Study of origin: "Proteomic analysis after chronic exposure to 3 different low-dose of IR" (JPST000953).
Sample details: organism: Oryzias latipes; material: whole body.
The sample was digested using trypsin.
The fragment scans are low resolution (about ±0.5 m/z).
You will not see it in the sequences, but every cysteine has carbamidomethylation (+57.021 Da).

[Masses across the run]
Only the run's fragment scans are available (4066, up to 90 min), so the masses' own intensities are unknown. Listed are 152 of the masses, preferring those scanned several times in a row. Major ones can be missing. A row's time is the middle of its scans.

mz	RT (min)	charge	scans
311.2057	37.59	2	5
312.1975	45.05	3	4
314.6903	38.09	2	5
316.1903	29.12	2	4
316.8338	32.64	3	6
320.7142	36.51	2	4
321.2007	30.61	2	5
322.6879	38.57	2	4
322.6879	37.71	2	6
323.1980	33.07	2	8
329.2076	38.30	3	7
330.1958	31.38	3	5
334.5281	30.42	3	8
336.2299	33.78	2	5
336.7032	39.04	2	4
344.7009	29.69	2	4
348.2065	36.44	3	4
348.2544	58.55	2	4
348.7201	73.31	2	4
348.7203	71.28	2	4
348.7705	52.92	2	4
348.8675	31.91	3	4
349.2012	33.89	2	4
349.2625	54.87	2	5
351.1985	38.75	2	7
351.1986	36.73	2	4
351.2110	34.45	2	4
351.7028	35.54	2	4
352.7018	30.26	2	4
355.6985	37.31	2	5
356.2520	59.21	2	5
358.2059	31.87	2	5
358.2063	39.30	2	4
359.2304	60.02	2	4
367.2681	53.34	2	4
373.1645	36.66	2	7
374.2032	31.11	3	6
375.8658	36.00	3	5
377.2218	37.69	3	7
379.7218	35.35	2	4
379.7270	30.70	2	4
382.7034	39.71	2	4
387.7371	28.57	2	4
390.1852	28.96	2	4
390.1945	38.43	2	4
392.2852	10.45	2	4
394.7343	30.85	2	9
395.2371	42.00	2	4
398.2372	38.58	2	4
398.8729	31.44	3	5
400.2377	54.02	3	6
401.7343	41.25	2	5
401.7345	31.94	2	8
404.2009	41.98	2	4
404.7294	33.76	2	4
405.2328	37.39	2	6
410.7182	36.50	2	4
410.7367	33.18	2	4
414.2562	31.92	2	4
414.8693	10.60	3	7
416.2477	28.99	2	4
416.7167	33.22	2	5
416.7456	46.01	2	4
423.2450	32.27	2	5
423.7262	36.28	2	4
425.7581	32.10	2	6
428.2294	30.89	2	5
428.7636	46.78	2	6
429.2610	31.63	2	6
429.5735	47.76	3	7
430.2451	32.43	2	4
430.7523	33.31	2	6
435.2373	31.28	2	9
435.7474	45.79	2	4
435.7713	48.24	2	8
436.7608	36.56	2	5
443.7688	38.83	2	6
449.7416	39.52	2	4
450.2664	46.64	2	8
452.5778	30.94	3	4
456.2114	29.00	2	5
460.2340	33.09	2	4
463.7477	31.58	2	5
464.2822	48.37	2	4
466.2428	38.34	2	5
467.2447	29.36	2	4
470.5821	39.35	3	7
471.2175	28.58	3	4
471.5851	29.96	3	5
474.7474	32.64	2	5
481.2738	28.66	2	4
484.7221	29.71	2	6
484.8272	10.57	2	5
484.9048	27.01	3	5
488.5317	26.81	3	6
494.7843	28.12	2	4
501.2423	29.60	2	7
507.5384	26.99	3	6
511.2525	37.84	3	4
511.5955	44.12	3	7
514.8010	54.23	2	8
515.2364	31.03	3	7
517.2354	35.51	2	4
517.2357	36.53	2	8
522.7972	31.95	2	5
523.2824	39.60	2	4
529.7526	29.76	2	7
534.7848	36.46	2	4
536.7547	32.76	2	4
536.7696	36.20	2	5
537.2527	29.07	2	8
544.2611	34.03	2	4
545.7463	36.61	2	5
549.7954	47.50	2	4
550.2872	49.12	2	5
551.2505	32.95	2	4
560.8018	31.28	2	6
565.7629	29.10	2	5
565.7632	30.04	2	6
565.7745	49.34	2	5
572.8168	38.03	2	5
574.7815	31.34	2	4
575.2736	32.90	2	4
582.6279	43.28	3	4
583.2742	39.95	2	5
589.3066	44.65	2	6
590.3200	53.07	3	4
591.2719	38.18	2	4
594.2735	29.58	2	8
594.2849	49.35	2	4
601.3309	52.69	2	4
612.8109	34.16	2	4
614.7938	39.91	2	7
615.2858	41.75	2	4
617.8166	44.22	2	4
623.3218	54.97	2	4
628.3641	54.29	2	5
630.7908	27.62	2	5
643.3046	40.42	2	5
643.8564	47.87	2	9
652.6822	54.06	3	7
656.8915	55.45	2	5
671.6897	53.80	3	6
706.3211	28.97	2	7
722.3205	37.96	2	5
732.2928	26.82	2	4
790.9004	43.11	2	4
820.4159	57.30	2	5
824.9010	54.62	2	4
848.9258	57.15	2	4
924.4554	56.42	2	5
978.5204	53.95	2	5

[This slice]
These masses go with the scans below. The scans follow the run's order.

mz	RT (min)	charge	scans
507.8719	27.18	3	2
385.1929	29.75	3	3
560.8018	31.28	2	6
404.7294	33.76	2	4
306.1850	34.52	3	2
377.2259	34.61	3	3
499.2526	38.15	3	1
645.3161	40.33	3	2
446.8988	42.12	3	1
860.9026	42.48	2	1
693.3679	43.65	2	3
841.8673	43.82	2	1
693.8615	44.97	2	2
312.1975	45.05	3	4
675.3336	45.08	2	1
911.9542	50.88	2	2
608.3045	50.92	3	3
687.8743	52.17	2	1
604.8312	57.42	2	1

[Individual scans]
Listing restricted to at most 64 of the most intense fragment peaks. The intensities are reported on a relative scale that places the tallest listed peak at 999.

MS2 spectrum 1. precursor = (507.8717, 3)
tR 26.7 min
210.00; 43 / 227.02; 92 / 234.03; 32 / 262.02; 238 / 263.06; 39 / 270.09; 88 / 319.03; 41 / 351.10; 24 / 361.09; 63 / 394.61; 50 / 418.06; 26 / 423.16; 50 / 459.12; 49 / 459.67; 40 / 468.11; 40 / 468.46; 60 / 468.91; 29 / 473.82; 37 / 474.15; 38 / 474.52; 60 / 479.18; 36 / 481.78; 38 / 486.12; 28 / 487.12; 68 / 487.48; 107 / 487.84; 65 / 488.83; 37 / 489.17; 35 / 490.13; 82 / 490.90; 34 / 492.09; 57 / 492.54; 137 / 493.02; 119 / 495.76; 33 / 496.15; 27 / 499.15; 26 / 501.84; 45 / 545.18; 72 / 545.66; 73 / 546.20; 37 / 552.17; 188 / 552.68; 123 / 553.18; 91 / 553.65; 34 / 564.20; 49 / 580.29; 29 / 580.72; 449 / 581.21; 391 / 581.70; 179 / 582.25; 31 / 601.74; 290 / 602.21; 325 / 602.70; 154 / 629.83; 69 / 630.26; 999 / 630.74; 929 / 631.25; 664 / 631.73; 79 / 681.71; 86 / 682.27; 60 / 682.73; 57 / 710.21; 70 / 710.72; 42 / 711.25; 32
Possible sequences:
1. TQGEDASMHAACSR with an M+1 precursor: 55%
2. TQ(deam)GEDASMHAACSR: 35%
Deamidation and a 13C precursor both add about 1 Da.
Matched peaks for the leading candidate: 262.02 -> y2 | 270.09 -> b3-NH3 | 493.02 -> y4 | 564.20 -> y5 | 602.21 -> b6 | 630.26 -> b12++

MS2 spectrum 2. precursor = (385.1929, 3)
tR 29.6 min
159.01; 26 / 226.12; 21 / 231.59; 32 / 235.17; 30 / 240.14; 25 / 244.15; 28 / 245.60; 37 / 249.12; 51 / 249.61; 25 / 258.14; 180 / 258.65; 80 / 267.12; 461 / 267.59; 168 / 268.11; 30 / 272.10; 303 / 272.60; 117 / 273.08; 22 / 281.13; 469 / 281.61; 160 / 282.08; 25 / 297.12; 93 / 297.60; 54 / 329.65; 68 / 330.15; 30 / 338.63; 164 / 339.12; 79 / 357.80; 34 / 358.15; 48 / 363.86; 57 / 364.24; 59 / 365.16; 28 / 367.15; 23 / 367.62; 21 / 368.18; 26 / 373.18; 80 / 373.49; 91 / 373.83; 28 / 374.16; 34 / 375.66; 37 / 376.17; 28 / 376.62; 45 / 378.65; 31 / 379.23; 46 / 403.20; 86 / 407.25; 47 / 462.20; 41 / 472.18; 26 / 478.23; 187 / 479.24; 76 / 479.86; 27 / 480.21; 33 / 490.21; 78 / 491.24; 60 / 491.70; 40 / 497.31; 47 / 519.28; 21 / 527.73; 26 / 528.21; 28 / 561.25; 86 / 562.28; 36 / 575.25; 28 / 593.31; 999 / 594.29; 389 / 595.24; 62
Possible sequences:
1. VRM(ox)SADAM(ox)LK: 95%
Matched peaks: 272.10 -> b5-H2O++ | 281.13 -> b5++ | 297.12 -> y5++ | 338.63 -> b6++ | 403.20 -> b3 | 407.25 -> y3 | 478.23 -> y4 | 479.24 -> y4 isotope | 490.21 -> b4 | 561.25 -> b5 | 562.28 -> b5 isotope | 593.31 -> y5 | 594.29 -> y5 isotope

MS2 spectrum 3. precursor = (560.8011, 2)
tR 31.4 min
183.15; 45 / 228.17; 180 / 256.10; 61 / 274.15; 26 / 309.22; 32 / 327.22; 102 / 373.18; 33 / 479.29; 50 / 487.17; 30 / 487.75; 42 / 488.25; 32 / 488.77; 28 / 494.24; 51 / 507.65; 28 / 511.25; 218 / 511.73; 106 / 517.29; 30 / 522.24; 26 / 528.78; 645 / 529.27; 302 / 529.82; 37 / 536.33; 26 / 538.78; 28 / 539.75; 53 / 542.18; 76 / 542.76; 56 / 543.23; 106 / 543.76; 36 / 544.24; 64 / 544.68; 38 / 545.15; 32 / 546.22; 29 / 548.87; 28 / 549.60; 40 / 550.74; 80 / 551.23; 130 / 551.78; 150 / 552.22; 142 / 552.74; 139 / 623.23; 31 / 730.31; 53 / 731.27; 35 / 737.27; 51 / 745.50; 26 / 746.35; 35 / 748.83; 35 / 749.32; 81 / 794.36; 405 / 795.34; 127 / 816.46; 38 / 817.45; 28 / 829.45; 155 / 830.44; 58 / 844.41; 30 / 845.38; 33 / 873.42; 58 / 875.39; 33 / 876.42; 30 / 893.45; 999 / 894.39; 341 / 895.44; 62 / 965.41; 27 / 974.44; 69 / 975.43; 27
Possible sequences:
1. VKVGNEM(ox)VTK: 99%
Matched peaks: 228.17 -> b2 | 309.22 -> b3-H2O | 327.22 -> b3 | 494.24 -> y4 | 511.25 -> y9++ | 551.78 -> parent-H2O++ | 623.23 -> y5 | 737.27 -> y6 | 746.35 -> a7 | 794.36 -> y7 | 795.34 -> y7 isotope | 873.42 -> b8 | 875.39 -> y8-H2O | 893.45 -> y8 | 894.39 -> y8 isotope | 974.44 -> b9 | 975.43 -> b9 isotope

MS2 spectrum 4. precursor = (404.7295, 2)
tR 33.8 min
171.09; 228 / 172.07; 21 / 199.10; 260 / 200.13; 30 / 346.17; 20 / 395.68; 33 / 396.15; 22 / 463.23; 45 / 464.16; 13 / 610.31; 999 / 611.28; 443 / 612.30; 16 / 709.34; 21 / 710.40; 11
Possible sequences:
1. VVFSQTK: 80%
2. anything else: 20%
Matched peaks: 171.09 -> a2 | 199.10 -> b2 | 346.17 -> b3 | 395.68 -> parent-H2O++ | 463.23 -> y4 | 464.16 -> y4 isotope | 610.31 -> y5 | 611.28 -> y5 isotope | 709.34 -> y6 | 710.40 -> y6 isotope

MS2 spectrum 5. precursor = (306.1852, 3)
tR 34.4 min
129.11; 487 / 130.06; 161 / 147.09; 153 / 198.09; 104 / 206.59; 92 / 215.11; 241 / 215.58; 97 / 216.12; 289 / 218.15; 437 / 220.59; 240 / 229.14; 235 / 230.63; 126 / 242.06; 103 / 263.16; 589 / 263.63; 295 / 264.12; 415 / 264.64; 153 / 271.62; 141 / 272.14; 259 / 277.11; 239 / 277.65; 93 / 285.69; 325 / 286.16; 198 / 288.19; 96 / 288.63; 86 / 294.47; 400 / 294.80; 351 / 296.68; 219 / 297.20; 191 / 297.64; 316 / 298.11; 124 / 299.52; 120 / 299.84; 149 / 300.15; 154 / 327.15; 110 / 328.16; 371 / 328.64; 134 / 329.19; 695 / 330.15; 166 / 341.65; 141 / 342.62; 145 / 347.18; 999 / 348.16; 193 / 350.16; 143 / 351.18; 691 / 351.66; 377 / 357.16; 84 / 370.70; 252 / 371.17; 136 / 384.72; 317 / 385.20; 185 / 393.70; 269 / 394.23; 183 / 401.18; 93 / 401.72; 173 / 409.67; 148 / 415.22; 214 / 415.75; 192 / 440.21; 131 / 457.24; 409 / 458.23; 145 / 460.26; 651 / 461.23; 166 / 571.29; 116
Possible sequences:
1. SKIQLEAK: 99%
Matched peaks: 129.11 -> y1-H2O | 147.09 -> y1 | 198.09 -> b2-H2O | 216.12 -> b2 | 218.15 -> y2 | 229.14 -> b4++ | 230.63 -> y4++ | 285.69 -> b5++ | 294.47 -> y5++ | 329.19 -> b3 | 347.18 -> y3 | 350.16 -> b6++ | 351.18 -> y6++ | 415.22 -> y7++ | 457.24 -> b4 | 458.23 -> b4 isotope | 460.26 -> y4 | 461.23 -> y4 isotope

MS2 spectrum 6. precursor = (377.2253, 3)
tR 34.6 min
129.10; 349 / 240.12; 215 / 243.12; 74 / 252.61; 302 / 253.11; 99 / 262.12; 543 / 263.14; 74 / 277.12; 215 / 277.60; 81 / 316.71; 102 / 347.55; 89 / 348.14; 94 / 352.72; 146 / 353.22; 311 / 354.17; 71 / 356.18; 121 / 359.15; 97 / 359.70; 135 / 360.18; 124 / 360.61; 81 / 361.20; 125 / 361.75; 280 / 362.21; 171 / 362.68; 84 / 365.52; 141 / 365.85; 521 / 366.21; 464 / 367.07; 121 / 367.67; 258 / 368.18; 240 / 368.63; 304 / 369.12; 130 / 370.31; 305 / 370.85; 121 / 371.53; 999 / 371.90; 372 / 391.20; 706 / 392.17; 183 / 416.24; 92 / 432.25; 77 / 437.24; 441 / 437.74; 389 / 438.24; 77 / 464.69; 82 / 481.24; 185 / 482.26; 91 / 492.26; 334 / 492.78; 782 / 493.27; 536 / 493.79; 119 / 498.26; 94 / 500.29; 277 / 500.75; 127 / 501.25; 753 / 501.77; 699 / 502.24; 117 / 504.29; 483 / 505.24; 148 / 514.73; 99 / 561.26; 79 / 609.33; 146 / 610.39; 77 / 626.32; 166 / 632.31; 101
Possible sequences:
1. KQIQKLESR: 50%
2. KQLQKLESR: 50%
Leucine and isoleucine cannot be told apart here.
Matched peaks for the leading candidate: 129.10 -> b2++ | 240.12 -> b2-NH3 | 252.61 -> y4++ | 262.12 -> y2 | 316.71 -> y5++ | 370.31 -> b3 or b6++ | 371.53 -> parent-H2O+++ | 391.20 -> y3 | 392.17 -> y3 isotope | 437.24 -> y7++ | 498.26 -> b4 | 501.25 -> y8++ | 504.29 -> y4 | 505.24 -> y4 isotope | 626.32 -> b5 | 632.31 -> y5

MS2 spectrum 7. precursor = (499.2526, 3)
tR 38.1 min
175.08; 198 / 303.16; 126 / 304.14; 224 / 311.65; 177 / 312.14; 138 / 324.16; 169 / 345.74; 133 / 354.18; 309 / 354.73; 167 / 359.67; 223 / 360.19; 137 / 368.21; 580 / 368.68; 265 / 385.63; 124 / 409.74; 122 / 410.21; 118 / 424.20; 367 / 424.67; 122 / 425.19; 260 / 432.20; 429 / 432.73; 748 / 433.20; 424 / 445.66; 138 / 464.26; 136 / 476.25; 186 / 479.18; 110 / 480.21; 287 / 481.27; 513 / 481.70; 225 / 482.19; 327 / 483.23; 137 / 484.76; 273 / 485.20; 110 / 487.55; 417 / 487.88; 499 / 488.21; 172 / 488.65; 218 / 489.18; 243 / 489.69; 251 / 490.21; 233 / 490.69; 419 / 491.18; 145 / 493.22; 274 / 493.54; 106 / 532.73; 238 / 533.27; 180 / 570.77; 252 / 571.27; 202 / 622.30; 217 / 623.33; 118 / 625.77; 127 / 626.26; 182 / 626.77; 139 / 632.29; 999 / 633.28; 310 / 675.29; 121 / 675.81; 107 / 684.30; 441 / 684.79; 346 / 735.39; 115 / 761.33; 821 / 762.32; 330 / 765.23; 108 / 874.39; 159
Possible sequences:
1. KVQHELEEAQER: 99%
Matched peaks: 175.08 -> y1 | 304.14 -> y2 | 311.65 -> b5++ | 368.21 -> b6++ | 432.20 -> y3 | 432.73 -> b7++ | 476.25 -> b4-NH3 | 485.20 -> y4-H2O | 532.73 -> b9++ | 570.77 -> y9++ | 622.30 -> b5 | 623.33 -> b5 isotope | 632.29 -> y5 | 633.28 -> y5 isotope | 684.30 -> y11++ | 735.39 -> b6 | 761.33 -> y6 | 762.32 -> y6 isotope | 874.39 -> y7

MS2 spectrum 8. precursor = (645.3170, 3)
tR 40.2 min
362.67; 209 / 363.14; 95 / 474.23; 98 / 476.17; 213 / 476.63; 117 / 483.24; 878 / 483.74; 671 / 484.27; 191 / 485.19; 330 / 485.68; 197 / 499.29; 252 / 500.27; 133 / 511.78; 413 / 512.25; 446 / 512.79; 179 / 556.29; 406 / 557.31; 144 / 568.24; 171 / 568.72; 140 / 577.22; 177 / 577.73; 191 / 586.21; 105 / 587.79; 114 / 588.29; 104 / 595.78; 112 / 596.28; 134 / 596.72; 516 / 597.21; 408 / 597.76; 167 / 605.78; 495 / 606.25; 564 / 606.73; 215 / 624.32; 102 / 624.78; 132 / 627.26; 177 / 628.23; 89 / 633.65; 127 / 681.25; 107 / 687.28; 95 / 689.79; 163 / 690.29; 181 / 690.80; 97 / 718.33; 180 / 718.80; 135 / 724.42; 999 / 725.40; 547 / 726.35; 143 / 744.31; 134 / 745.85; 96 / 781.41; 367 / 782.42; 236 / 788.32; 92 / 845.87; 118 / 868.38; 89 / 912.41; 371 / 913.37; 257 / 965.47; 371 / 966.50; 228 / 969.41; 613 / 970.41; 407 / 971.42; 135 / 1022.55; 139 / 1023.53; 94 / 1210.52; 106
Possible sequences: unidentified

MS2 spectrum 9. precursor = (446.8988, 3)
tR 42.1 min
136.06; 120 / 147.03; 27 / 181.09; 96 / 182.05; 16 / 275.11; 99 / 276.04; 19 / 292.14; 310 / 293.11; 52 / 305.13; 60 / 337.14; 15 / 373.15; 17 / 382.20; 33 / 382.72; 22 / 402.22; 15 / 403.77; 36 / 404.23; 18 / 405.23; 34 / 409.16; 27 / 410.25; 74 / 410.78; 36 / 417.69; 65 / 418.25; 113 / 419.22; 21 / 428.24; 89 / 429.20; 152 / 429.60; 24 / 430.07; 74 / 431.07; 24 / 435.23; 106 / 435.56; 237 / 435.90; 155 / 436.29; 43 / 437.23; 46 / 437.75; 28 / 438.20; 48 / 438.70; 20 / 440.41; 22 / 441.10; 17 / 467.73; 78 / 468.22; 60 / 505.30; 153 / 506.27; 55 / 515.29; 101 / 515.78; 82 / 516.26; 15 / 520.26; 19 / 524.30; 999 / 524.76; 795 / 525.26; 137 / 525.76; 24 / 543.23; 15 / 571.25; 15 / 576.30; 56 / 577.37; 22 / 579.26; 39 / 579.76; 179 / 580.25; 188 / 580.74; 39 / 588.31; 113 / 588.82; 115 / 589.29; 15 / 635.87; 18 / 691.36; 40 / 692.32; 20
Possible sequences:
1. YQLDKDASISAK: 98%
Matched peaks: 136.06 -> imm Y | 147.03 -> y1 | 275.11 -> b2-NH3 | 292.14 -> b2 | 305.13 -> y3 | 382.20 -> b6++ | 405.23 -> b3 | 410.25 -> y8++ | 417.69 -> b7++ | 418.25 -> y4 | 419.22 -> y4 isotope | 467.73 -> y9++ | 505.30 -> y5 | 506.27 -> y5 isotope | 515.29 -> y10-H2O++ | 524.30 -> y10++ | 576.30 -> y6 | 577.37 -> y6 isotope | 691.36 -> y7 | 692.32 -> y7 isotope

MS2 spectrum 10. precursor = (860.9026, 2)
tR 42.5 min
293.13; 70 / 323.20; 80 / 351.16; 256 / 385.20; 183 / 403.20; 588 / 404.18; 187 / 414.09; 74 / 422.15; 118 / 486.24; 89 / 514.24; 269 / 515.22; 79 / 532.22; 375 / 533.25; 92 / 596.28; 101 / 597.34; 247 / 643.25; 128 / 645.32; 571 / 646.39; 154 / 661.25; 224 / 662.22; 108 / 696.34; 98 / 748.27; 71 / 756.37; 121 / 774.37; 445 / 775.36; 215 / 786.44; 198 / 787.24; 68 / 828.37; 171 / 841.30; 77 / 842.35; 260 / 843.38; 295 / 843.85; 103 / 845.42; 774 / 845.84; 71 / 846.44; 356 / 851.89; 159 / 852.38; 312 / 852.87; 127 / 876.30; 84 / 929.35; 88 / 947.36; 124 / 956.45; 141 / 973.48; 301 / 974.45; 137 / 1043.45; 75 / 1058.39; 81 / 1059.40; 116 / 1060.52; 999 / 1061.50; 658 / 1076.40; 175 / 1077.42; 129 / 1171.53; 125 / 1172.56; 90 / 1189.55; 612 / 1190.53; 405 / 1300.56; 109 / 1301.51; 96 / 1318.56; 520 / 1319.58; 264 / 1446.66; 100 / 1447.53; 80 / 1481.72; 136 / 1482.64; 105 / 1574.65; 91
Possible sequences:
1. (pyro)-QKYEESQAELEGAQK: 99%
Matched peaks: 385.20 -> b3-H2O or y4-H2O | 403.20 -> y4 or b3 | 414.09 -> y8-H2O++ | 514.24 -> b4-H2O or y5-H2O | 532.22 -> y5 or b4 | 643.25 -> b5-H2O | 645.32 -> y6 | 646.39 -> y6 isotope | 661.25 -> b5 | 662.22 -> b5 isotope | 748.27 -> b6 | 756.37 -> y7-H2O | 774.37 -> y7 | 775.36 -> y7 isotope | 828.37 -> y8-NH3 | 845.42 -> y8 | 851.89 -> parent-H2O++ | 876.30 -> b7 | 929.35 -> b8-H2O | 947.36 -> b8 | 956.45 -> y9-NH3 | 973.48 -> y9 | 974.45 -> y9 isotope | 1043.45 -> y10-NH3 | 1058.39 -> b9-H2O | 1059.40 -> b9-NH3 | 1060.52 -> y10 | 1061.50 -> y10 isotope | 1076.40 -> b9 | 1077.42 -> b9 isotope | 1171.53 -> b10-H2O or y11-H2O | 1189.55 -> y11 | 1190.53 -> y11 isotope | 1300.56 -> b11-H2O or y12-H2O | 1318.56 -> y12 | 1319.58 -> y12 isotope | 1446.66 -> b13 | 1447.53 -> b13 isotope | 1481.72 -> y13 | 1482.64 -> y13 isotope | 1574.65 -> b14

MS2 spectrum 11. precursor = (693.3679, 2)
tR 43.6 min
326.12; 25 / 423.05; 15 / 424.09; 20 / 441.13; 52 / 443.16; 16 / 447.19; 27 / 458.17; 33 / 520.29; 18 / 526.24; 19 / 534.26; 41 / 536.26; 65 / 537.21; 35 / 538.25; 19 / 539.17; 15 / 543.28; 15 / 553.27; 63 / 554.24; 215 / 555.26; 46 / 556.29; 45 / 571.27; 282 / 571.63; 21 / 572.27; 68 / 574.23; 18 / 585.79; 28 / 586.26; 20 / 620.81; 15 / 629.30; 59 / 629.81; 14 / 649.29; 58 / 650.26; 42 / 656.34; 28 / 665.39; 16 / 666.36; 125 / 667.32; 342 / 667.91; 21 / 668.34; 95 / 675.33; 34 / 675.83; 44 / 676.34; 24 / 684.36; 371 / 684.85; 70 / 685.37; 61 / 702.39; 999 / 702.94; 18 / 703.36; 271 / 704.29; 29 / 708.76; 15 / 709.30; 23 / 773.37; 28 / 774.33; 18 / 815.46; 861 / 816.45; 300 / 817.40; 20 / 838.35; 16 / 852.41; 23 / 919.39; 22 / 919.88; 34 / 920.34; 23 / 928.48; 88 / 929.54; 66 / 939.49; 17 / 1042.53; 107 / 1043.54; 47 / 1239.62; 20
Possible sequences:
1. GASQNIIPASTGAAK: 99%
Matched peaks: 326.12 -> b4-H2O | 441.13 -> b5-NH3 | 447.19 -> y5 | 458.17 -> b5 | 534.26 -> y6 | 553.27 -> b6-H2O | 554.24 -> b6-NH3 | 555.26 -> b6-NH3 isotope | 571.27 -> b6 | 585.79 -> y12++ | 629.30 -> y13++ | 666.36 -> b7-H2O | 667.32 -> b7-NH3 | 702.39 -> y8 | 815.46 -> y9 | 816.45 -> y9 isotope | 852.41 -> b9 | 928.48 -> y10 | 929.54 -> y10 isotope | 939.49 -> b10 | 1042.53 -> y11 | 1043.54 -> y11 isotope

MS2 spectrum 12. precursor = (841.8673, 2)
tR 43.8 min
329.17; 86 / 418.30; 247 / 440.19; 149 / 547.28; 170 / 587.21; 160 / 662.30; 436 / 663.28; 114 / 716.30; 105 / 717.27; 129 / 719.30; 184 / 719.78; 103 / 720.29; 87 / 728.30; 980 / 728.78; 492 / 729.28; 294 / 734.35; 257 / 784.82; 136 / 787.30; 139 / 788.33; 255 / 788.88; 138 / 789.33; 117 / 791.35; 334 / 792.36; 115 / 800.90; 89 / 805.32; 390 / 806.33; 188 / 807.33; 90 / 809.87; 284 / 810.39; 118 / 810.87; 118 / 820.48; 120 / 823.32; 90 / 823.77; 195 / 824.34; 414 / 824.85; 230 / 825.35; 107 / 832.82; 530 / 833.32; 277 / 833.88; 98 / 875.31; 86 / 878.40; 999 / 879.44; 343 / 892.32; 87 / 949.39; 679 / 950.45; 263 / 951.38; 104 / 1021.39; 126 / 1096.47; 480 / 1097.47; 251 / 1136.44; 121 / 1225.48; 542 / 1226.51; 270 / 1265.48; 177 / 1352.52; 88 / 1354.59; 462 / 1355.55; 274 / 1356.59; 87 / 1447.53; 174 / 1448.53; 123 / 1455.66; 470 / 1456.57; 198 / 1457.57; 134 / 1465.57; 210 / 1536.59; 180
Possible sequences:
1. NLTEEM(ox)ASQ(deam)DESIAK: 99%
Matched peaks: 329.17 -> b3 | 418.30 -> y4 | 440.19 -> b4-H2O | 547.28 -> y5 | 587.21 -> b5 | 662.30 -> y6 | 663.28 -> y6 isotope | 716.30 -> b6-H2O | 717.27 -> b6-NH3 | 728.30 -> y13++ | 734.35 -> b6 | 784.82 -> y14++ | 787.30 -> b7-H2O | 788.33 -> b7-NH3 | 791.35 -> y7 | 792.36 -> y7 isotope | 805.32 -> b7 | 806.33 -> b7 isotope | 832.82 -> parent-H2O++ | 875.31 -> b8-NH3 | 878.40 -> y8 | 879.44 -> y8 isotope | 892.32 -> b8 | 949.39 -> y9 | 950.45 -> y9 isotope | 1021.39 -> b9 | 1096.47 -> y10 | 1097.47 -> y10 isotope | 1136.44 -> b10 | 1225.48 -> y11 | 1226.51 -> y11 isotope | 1265.48 -> b11 | 1352.52 -> b12 | 1354.59 -> y12 | 1355.55 -> y12 isotope | 1447.53 -> b13-H2O | 1455.66 -> y13 | 1456.57 -> y13 isotope | 1465.57 -> b13 | 1536.59 -> b14

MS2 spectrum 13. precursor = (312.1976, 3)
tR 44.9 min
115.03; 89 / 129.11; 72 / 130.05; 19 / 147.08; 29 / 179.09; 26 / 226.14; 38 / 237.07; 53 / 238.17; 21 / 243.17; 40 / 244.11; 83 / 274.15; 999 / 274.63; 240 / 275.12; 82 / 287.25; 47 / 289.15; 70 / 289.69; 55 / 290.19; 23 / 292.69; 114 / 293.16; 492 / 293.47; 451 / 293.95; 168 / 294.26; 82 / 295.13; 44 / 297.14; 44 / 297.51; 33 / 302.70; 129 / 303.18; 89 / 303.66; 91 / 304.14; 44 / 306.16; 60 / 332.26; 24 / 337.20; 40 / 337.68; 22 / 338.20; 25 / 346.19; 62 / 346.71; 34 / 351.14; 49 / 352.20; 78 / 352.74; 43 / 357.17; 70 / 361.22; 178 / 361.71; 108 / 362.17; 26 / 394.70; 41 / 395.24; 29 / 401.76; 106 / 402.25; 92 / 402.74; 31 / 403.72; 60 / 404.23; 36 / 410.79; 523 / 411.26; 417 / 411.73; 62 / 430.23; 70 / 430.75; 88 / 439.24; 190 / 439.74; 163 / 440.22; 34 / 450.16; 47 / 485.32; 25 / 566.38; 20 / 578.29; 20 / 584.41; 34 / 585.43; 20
Possible sequences:
1. GGVHVKLPK: 99%
Matched peaks: 115.03 -> b2 | 147.08 -> y1 | 244.11 -> y2 | 274.15 -> y7+++ | 292.69 -> y5++ | 293.47 -> y8+++ | 351.14 -> b4 | 357.17 -> y3 | 361.22 -> y6++ | 410.79 -> y7++ | 439.24 -> y8++ | 450.16 -> b5 | 485.32 -> y4 | 578.29 -> b6 | 584.41 -> y5

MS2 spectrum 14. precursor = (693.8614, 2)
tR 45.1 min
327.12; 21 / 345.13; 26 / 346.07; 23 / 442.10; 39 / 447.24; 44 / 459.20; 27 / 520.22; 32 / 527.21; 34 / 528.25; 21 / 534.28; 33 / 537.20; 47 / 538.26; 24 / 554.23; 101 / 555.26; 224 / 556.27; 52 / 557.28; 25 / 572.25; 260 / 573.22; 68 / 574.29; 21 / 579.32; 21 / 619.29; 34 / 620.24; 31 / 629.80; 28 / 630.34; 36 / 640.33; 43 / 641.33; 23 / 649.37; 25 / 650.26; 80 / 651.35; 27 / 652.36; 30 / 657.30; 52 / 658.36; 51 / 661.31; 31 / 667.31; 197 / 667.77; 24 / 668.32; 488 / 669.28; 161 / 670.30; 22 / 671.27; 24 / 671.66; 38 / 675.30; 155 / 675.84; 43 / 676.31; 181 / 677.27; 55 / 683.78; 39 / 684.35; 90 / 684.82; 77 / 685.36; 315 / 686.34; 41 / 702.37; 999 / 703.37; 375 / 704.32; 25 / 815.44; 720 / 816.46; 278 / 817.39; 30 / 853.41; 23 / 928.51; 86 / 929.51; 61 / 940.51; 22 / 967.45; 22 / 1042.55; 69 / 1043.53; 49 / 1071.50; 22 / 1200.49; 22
Relative to scan 11, the neutral mass is about 0.99 Da heavier. Shared peaks include scan 11's y5, y6, y8, y9, y10, y11 and y13++.
Possible sequences:
1. GASQ(deam)NIIPASTGAAK: 90%
Matched peaks: 327.12 -> b4-H2O | 345.13 -> b4 | 442.10 -> b5-NH3 | 447.24 -> y5 | 459.20 -> b5 | 534.28 -> y6 | 554.23 -> b6-H2O | 555.26 -> b6-NH3 | 556.27 -> b6-NH3 isotope | 572.25 -> b6 | 573.22 -> b6 isotope | 629.80 -> y13++ | 657.30 -> a7 | 667.31 -> b7-H2O | 668.32 -> b7-NH3 | 669.28 -> b7-NH3 isotope | 684.35 -> y8-H2O | 702.37 -> y8 | 703.37 -> y8 isotope | 815.44 -> y9 | 816.46 -> y9 isotope | 853.41 -> b9 | 928.51 -> y10 | 929.51 -> y10 isotope | 940.51 -> b10 | 1042.55 -> y11 | 1043.53 -> y11 isotope

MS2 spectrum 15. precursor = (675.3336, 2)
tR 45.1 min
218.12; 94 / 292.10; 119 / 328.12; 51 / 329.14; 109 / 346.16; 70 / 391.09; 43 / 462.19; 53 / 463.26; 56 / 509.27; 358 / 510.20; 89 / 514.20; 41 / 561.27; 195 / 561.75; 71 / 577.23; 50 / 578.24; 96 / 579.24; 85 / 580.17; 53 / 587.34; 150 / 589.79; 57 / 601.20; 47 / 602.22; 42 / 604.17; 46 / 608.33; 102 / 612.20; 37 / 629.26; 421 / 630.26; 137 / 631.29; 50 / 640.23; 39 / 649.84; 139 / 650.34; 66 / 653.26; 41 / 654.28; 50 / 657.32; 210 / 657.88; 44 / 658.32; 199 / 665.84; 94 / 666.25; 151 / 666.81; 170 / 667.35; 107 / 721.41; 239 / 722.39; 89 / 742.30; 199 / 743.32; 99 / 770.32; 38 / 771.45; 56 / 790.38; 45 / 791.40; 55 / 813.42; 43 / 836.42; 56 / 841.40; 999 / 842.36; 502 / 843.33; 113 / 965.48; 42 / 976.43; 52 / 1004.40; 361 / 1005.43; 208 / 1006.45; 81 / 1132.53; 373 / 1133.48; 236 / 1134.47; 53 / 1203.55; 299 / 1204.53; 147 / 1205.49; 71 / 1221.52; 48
Possible sequences:
1. (ac)-ADREDLVYQAK: 99%
Matched peaks: 218.12 -> y2 | 328.12 -> y3-H2O | 329.14 -> y3-NH3 | 346.16 -> y3 | 509.27 -> y4 | 510.20 -> y4 isotope | 514.20 -> b4 | 561.27 -> y9++ | 601.20 -> a5 | 608.33 -> y5 | 612.20 -> b5-NH3 | 629.26 -> b5 | 630.26 -> b5 isotope | 666.25 -> parent-H2O++ | 721.41 -> y6 | 722.39 -> y6 isotope | 742.30 -> b6 | 743.32 -> b6 isotope | 813.42 -> a7 | 836.42 -> y7 | 841.40 -> b7 | 842.36 -> b7 isotope | 965.48 -> y8 | 976.43 -> a8 | 1004.40 -> b8 | 1005.43 -> b8 isotope | 1132.53 -> b9 | 1133.48 -> b9 isotope | 1203.55 -> b10 | 1204.53 -> b10 isotope

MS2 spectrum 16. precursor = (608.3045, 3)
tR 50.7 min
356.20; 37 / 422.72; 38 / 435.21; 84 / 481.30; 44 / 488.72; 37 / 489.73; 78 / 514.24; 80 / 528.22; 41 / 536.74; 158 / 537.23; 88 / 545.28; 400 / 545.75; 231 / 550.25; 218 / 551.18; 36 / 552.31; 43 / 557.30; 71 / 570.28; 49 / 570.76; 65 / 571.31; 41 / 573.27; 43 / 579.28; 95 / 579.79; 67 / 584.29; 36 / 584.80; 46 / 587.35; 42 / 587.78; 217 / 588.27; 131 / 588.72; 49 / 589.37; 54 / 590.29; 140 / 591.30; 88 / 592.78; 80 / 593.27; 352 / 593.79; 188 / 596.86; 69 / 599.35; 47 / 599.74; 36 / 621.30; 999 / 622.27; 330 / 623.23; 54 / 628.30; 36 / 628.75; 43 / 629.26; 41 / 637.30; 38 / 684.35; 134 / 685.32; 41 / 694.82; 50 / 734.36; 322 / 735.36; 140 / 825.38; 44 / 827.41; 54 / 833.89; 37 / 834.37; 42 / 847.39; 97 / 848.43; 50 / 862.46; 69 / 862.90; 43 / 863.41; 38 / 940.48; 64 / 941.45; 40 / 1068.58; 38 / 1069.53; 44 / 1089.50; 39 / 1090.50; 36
Possible sequences:
1. VGDNKVAYNQIADIM(ox)R: 99%
Matched peaks: 435.21 -> y3 | 481.30 -> b9++ | 488.72 -> y8++ | 514.24 -> b5 | 536.74 -> b10-NH3++ or b10-H2O++ | 545.28 -> b10++ | 550.25 -> y4 | 551.18 -> y4 isotope | 570.28 -> y9++ | 593.27 -> b11-H2O++ or b11-NH3++ | 621.30 -> y5 | 622.27 -> y5 isotope | 637.30 -> b12++ | 684.35 -> b7 | 685.32 -> b7 isotope | 694.82 -> b13++ | 734.36 -> y6 | 735.36 -> y6 isotope | 833.89 -> y14++ | 847.39 -> b8 | 848.43 -> b8 isotope | 1089.50 -> b10

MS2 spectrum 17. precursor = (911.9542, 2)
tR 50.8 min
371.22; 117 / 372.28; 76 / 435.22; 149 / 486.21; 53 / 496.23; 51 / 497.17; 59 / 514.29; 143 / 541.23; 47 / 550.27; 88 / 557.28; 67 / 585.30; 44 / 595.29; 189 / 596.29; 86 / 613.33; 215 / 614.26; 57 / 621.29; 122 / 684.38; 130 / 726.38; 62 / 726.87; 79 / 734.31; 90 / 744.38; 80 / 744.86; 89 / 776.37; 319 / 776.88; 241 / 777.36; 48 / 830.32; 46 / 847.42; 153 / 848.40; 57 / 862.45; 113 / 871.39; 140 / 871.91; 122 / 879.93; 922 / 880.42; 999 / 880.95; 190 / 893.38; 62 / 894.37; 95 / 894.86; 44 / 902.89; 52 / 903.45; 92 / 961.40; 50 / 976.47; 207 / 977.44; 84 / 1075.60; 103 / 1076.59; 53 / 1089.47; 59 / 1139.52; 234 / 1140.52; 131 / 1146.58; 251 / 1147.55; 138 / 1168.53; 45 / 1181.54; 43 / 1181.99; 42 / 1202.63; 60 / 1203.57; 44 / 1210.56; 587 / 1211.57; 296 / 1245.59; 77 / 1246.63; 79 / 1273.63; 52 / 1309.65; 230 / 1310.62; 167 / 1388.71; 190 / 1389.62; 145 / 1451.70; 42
Same neutral mass as scan 16, at another charge and at about the same time. Recurring here: that scan's b5, b7, b8, b10, y3, y4, y5 and y6.
Possible sequences:
1. VGDNKVAYNQIADIM(ox)R: 99%
Matched peaks: 435.22 -> y3 | 486.21 -> a5 | 496.23 -> b5-H2O | 497.17 -> b5-NH3 | 514.29 -> b5 | 550.27 -> y4 | 585.30 -> a6 | 595.29 -> b6-H2O | 613.33 -> b6 | 614.26 -> b6 isotope | 621.29 -> y5 | 684.38 -> b7 | 734.31 -> y6 | 776.37 -> y13++ | 830.32 -> b8-NH3 | 847.42 -> b8 | 848.40 -> b8 isotope | 862.45 -> y7 | 902.89 -> parent-H2O++ | 961.40 -> b9 | 976.47 -> y8 | 977.44 -> y8 isotope | 1089.47 -> b10 | 1139.52 -> y9 | 1140.52 -> y9 isotope | 1202.63 -> b11 | 1203.57 -> b11 isotope | 1210.56 -> y10 | 1211.57 -> y10 isotope | 1245.59 -> a12 | 1273.63 -> b12 | 1309.65 -> y11 | 1310.62 -> y11 isotope | 1388.71 -> b13 | 1389.62 -> b13 isotope

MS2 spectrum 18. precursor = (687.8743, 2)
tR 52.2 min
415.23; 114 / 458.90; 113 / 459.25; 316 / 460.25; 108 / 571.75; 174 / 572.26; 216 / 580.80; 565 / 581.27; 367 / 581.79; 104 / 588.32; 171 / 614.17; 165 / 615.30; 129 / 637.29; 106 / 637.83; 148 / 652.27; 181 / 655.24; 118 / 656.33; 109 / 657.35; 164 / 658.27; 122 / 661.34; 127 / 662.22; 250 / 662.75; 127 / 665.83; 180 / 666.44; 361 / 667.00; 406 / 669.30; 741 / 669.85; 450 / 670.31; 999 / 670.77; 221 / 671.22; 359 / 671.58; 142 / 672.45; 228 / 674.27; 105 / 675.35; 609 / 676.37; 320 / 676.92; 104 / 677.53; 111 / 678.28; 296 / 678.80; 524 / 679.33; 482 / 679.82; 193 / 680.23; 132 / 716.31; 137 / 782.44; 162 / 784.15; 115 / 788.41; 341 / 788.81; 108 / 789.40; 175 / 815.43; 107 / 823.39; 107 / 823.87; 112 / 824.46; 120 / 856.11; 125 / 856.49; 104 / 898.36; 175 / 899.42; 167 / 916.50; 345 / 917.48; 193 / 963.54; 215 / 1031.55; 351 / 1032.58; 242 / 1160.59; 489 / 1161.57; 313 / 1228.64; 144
Possible sequences:
1. TLEDQLSEIKAK: 99%
Matched peaks: 458.90 -> y8++ | 459.25 -> y4 or b4 | 580.80 -> y10++ | 588.32 -> y5 | 637.29 -> y11++ | 657.35 -> y6-H2O | 675.35 -> y6 | 676.37 -> y6 isotope | 678.80 -> parent-H2O++ | 788.41 -> y7 | 898.36 -> b8-H2O | 916.50 -> y8 | 917.48 -> y8 isotope | 1031.55 -> y9 | 1032.58 -> y9 isotope | 1160.59 -> y10 | 1161.57 -> y10 isotope | 1228.64 -> b11

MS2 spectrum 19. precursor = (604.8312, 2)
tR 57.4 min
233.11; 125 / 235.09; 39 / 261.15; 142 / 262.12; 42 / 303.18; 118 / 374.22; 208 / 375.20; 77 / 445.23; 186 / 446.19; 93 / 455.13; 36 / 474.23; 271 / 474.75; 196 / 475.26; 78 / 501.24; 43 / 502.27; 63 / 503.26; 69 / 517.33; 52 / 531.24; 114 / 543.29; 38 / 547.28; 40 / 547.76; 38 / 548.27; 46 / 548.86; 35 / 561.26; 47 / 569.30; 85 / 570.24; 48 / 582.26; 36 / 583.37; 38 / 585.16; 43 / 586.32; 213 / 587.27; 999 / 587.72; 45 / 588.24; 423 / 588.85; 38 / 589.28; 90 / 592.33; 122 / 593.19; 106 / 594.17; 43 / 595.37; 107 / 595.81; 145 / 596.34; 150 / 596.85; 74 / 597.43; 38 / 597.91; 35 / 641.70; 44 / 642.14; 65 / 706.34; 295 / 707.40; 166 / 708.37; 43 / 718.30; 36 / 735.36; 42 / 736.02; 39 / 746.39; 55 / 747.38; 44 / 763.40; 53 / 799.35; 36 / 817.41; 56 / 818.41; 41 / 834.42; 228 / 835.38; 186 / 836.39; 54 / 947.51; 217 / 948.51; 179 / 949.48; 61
Possible sequences:
1. LFLQNFAAGAR with an M+1 precursor: 99%
Matched peaks: 233.11 -> a2 | 261.15 -> b2 | 303.18 -> y3 | 374.22 -> y4 or b3 | 445.23 -> y5 | 474.75 -> y9++ | 502.27 -> b4 | 547.76 -> y10++ | 592.33 -> y6 | 595.37 -> parent-H2O++ | 706.34 -> y7 | 707.40 -> y7 isotope | 746.39 -> b6-NH3 | 763.40 -> b6 | 834.42 -> y8 or b7 | 947.51 -> y9

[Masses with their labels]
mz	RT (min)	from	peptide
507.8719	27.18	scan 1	TQGEDASMHAACSR with an M+1 precursor (uncertain)
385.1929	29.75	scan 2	VRM(ox)SADAM(ox)LK
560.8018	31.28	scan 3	VKVGNEM(ox)VTK
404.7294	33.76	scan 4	VVFSQTK (uncertain)
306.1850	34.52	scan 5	SKIQLEAK
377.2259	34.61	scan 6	KQIQKLESR (I or L uncertain)
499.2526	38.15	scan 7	KVQHELEEAQER
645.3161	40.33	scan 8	not assigned
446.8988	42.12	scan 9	YQLDKDASISAK
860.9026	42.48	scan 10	(pyro)-QKYEESQAELEGAQK
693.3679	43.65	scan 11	GASQNIIPASTGAAK
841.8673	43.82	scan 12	NLTEEM(ox)ASQ(deam)DESIAK
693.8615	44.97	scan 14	GASQ(deam)NIIPASTGAAK
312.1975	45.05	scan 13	GGVHVKLPK
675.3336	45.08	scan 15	(ac)-ADREDLVYQAK
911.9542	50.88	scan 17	VGDNKVAYNQIADIM(ox)R
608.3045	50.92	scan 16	VGDNKVAYNQIADIM(ox)R
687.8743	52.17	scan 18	TLEDQLSEIKAK
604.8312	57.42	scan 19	LFLQNFAAGAR with an M+1 precursor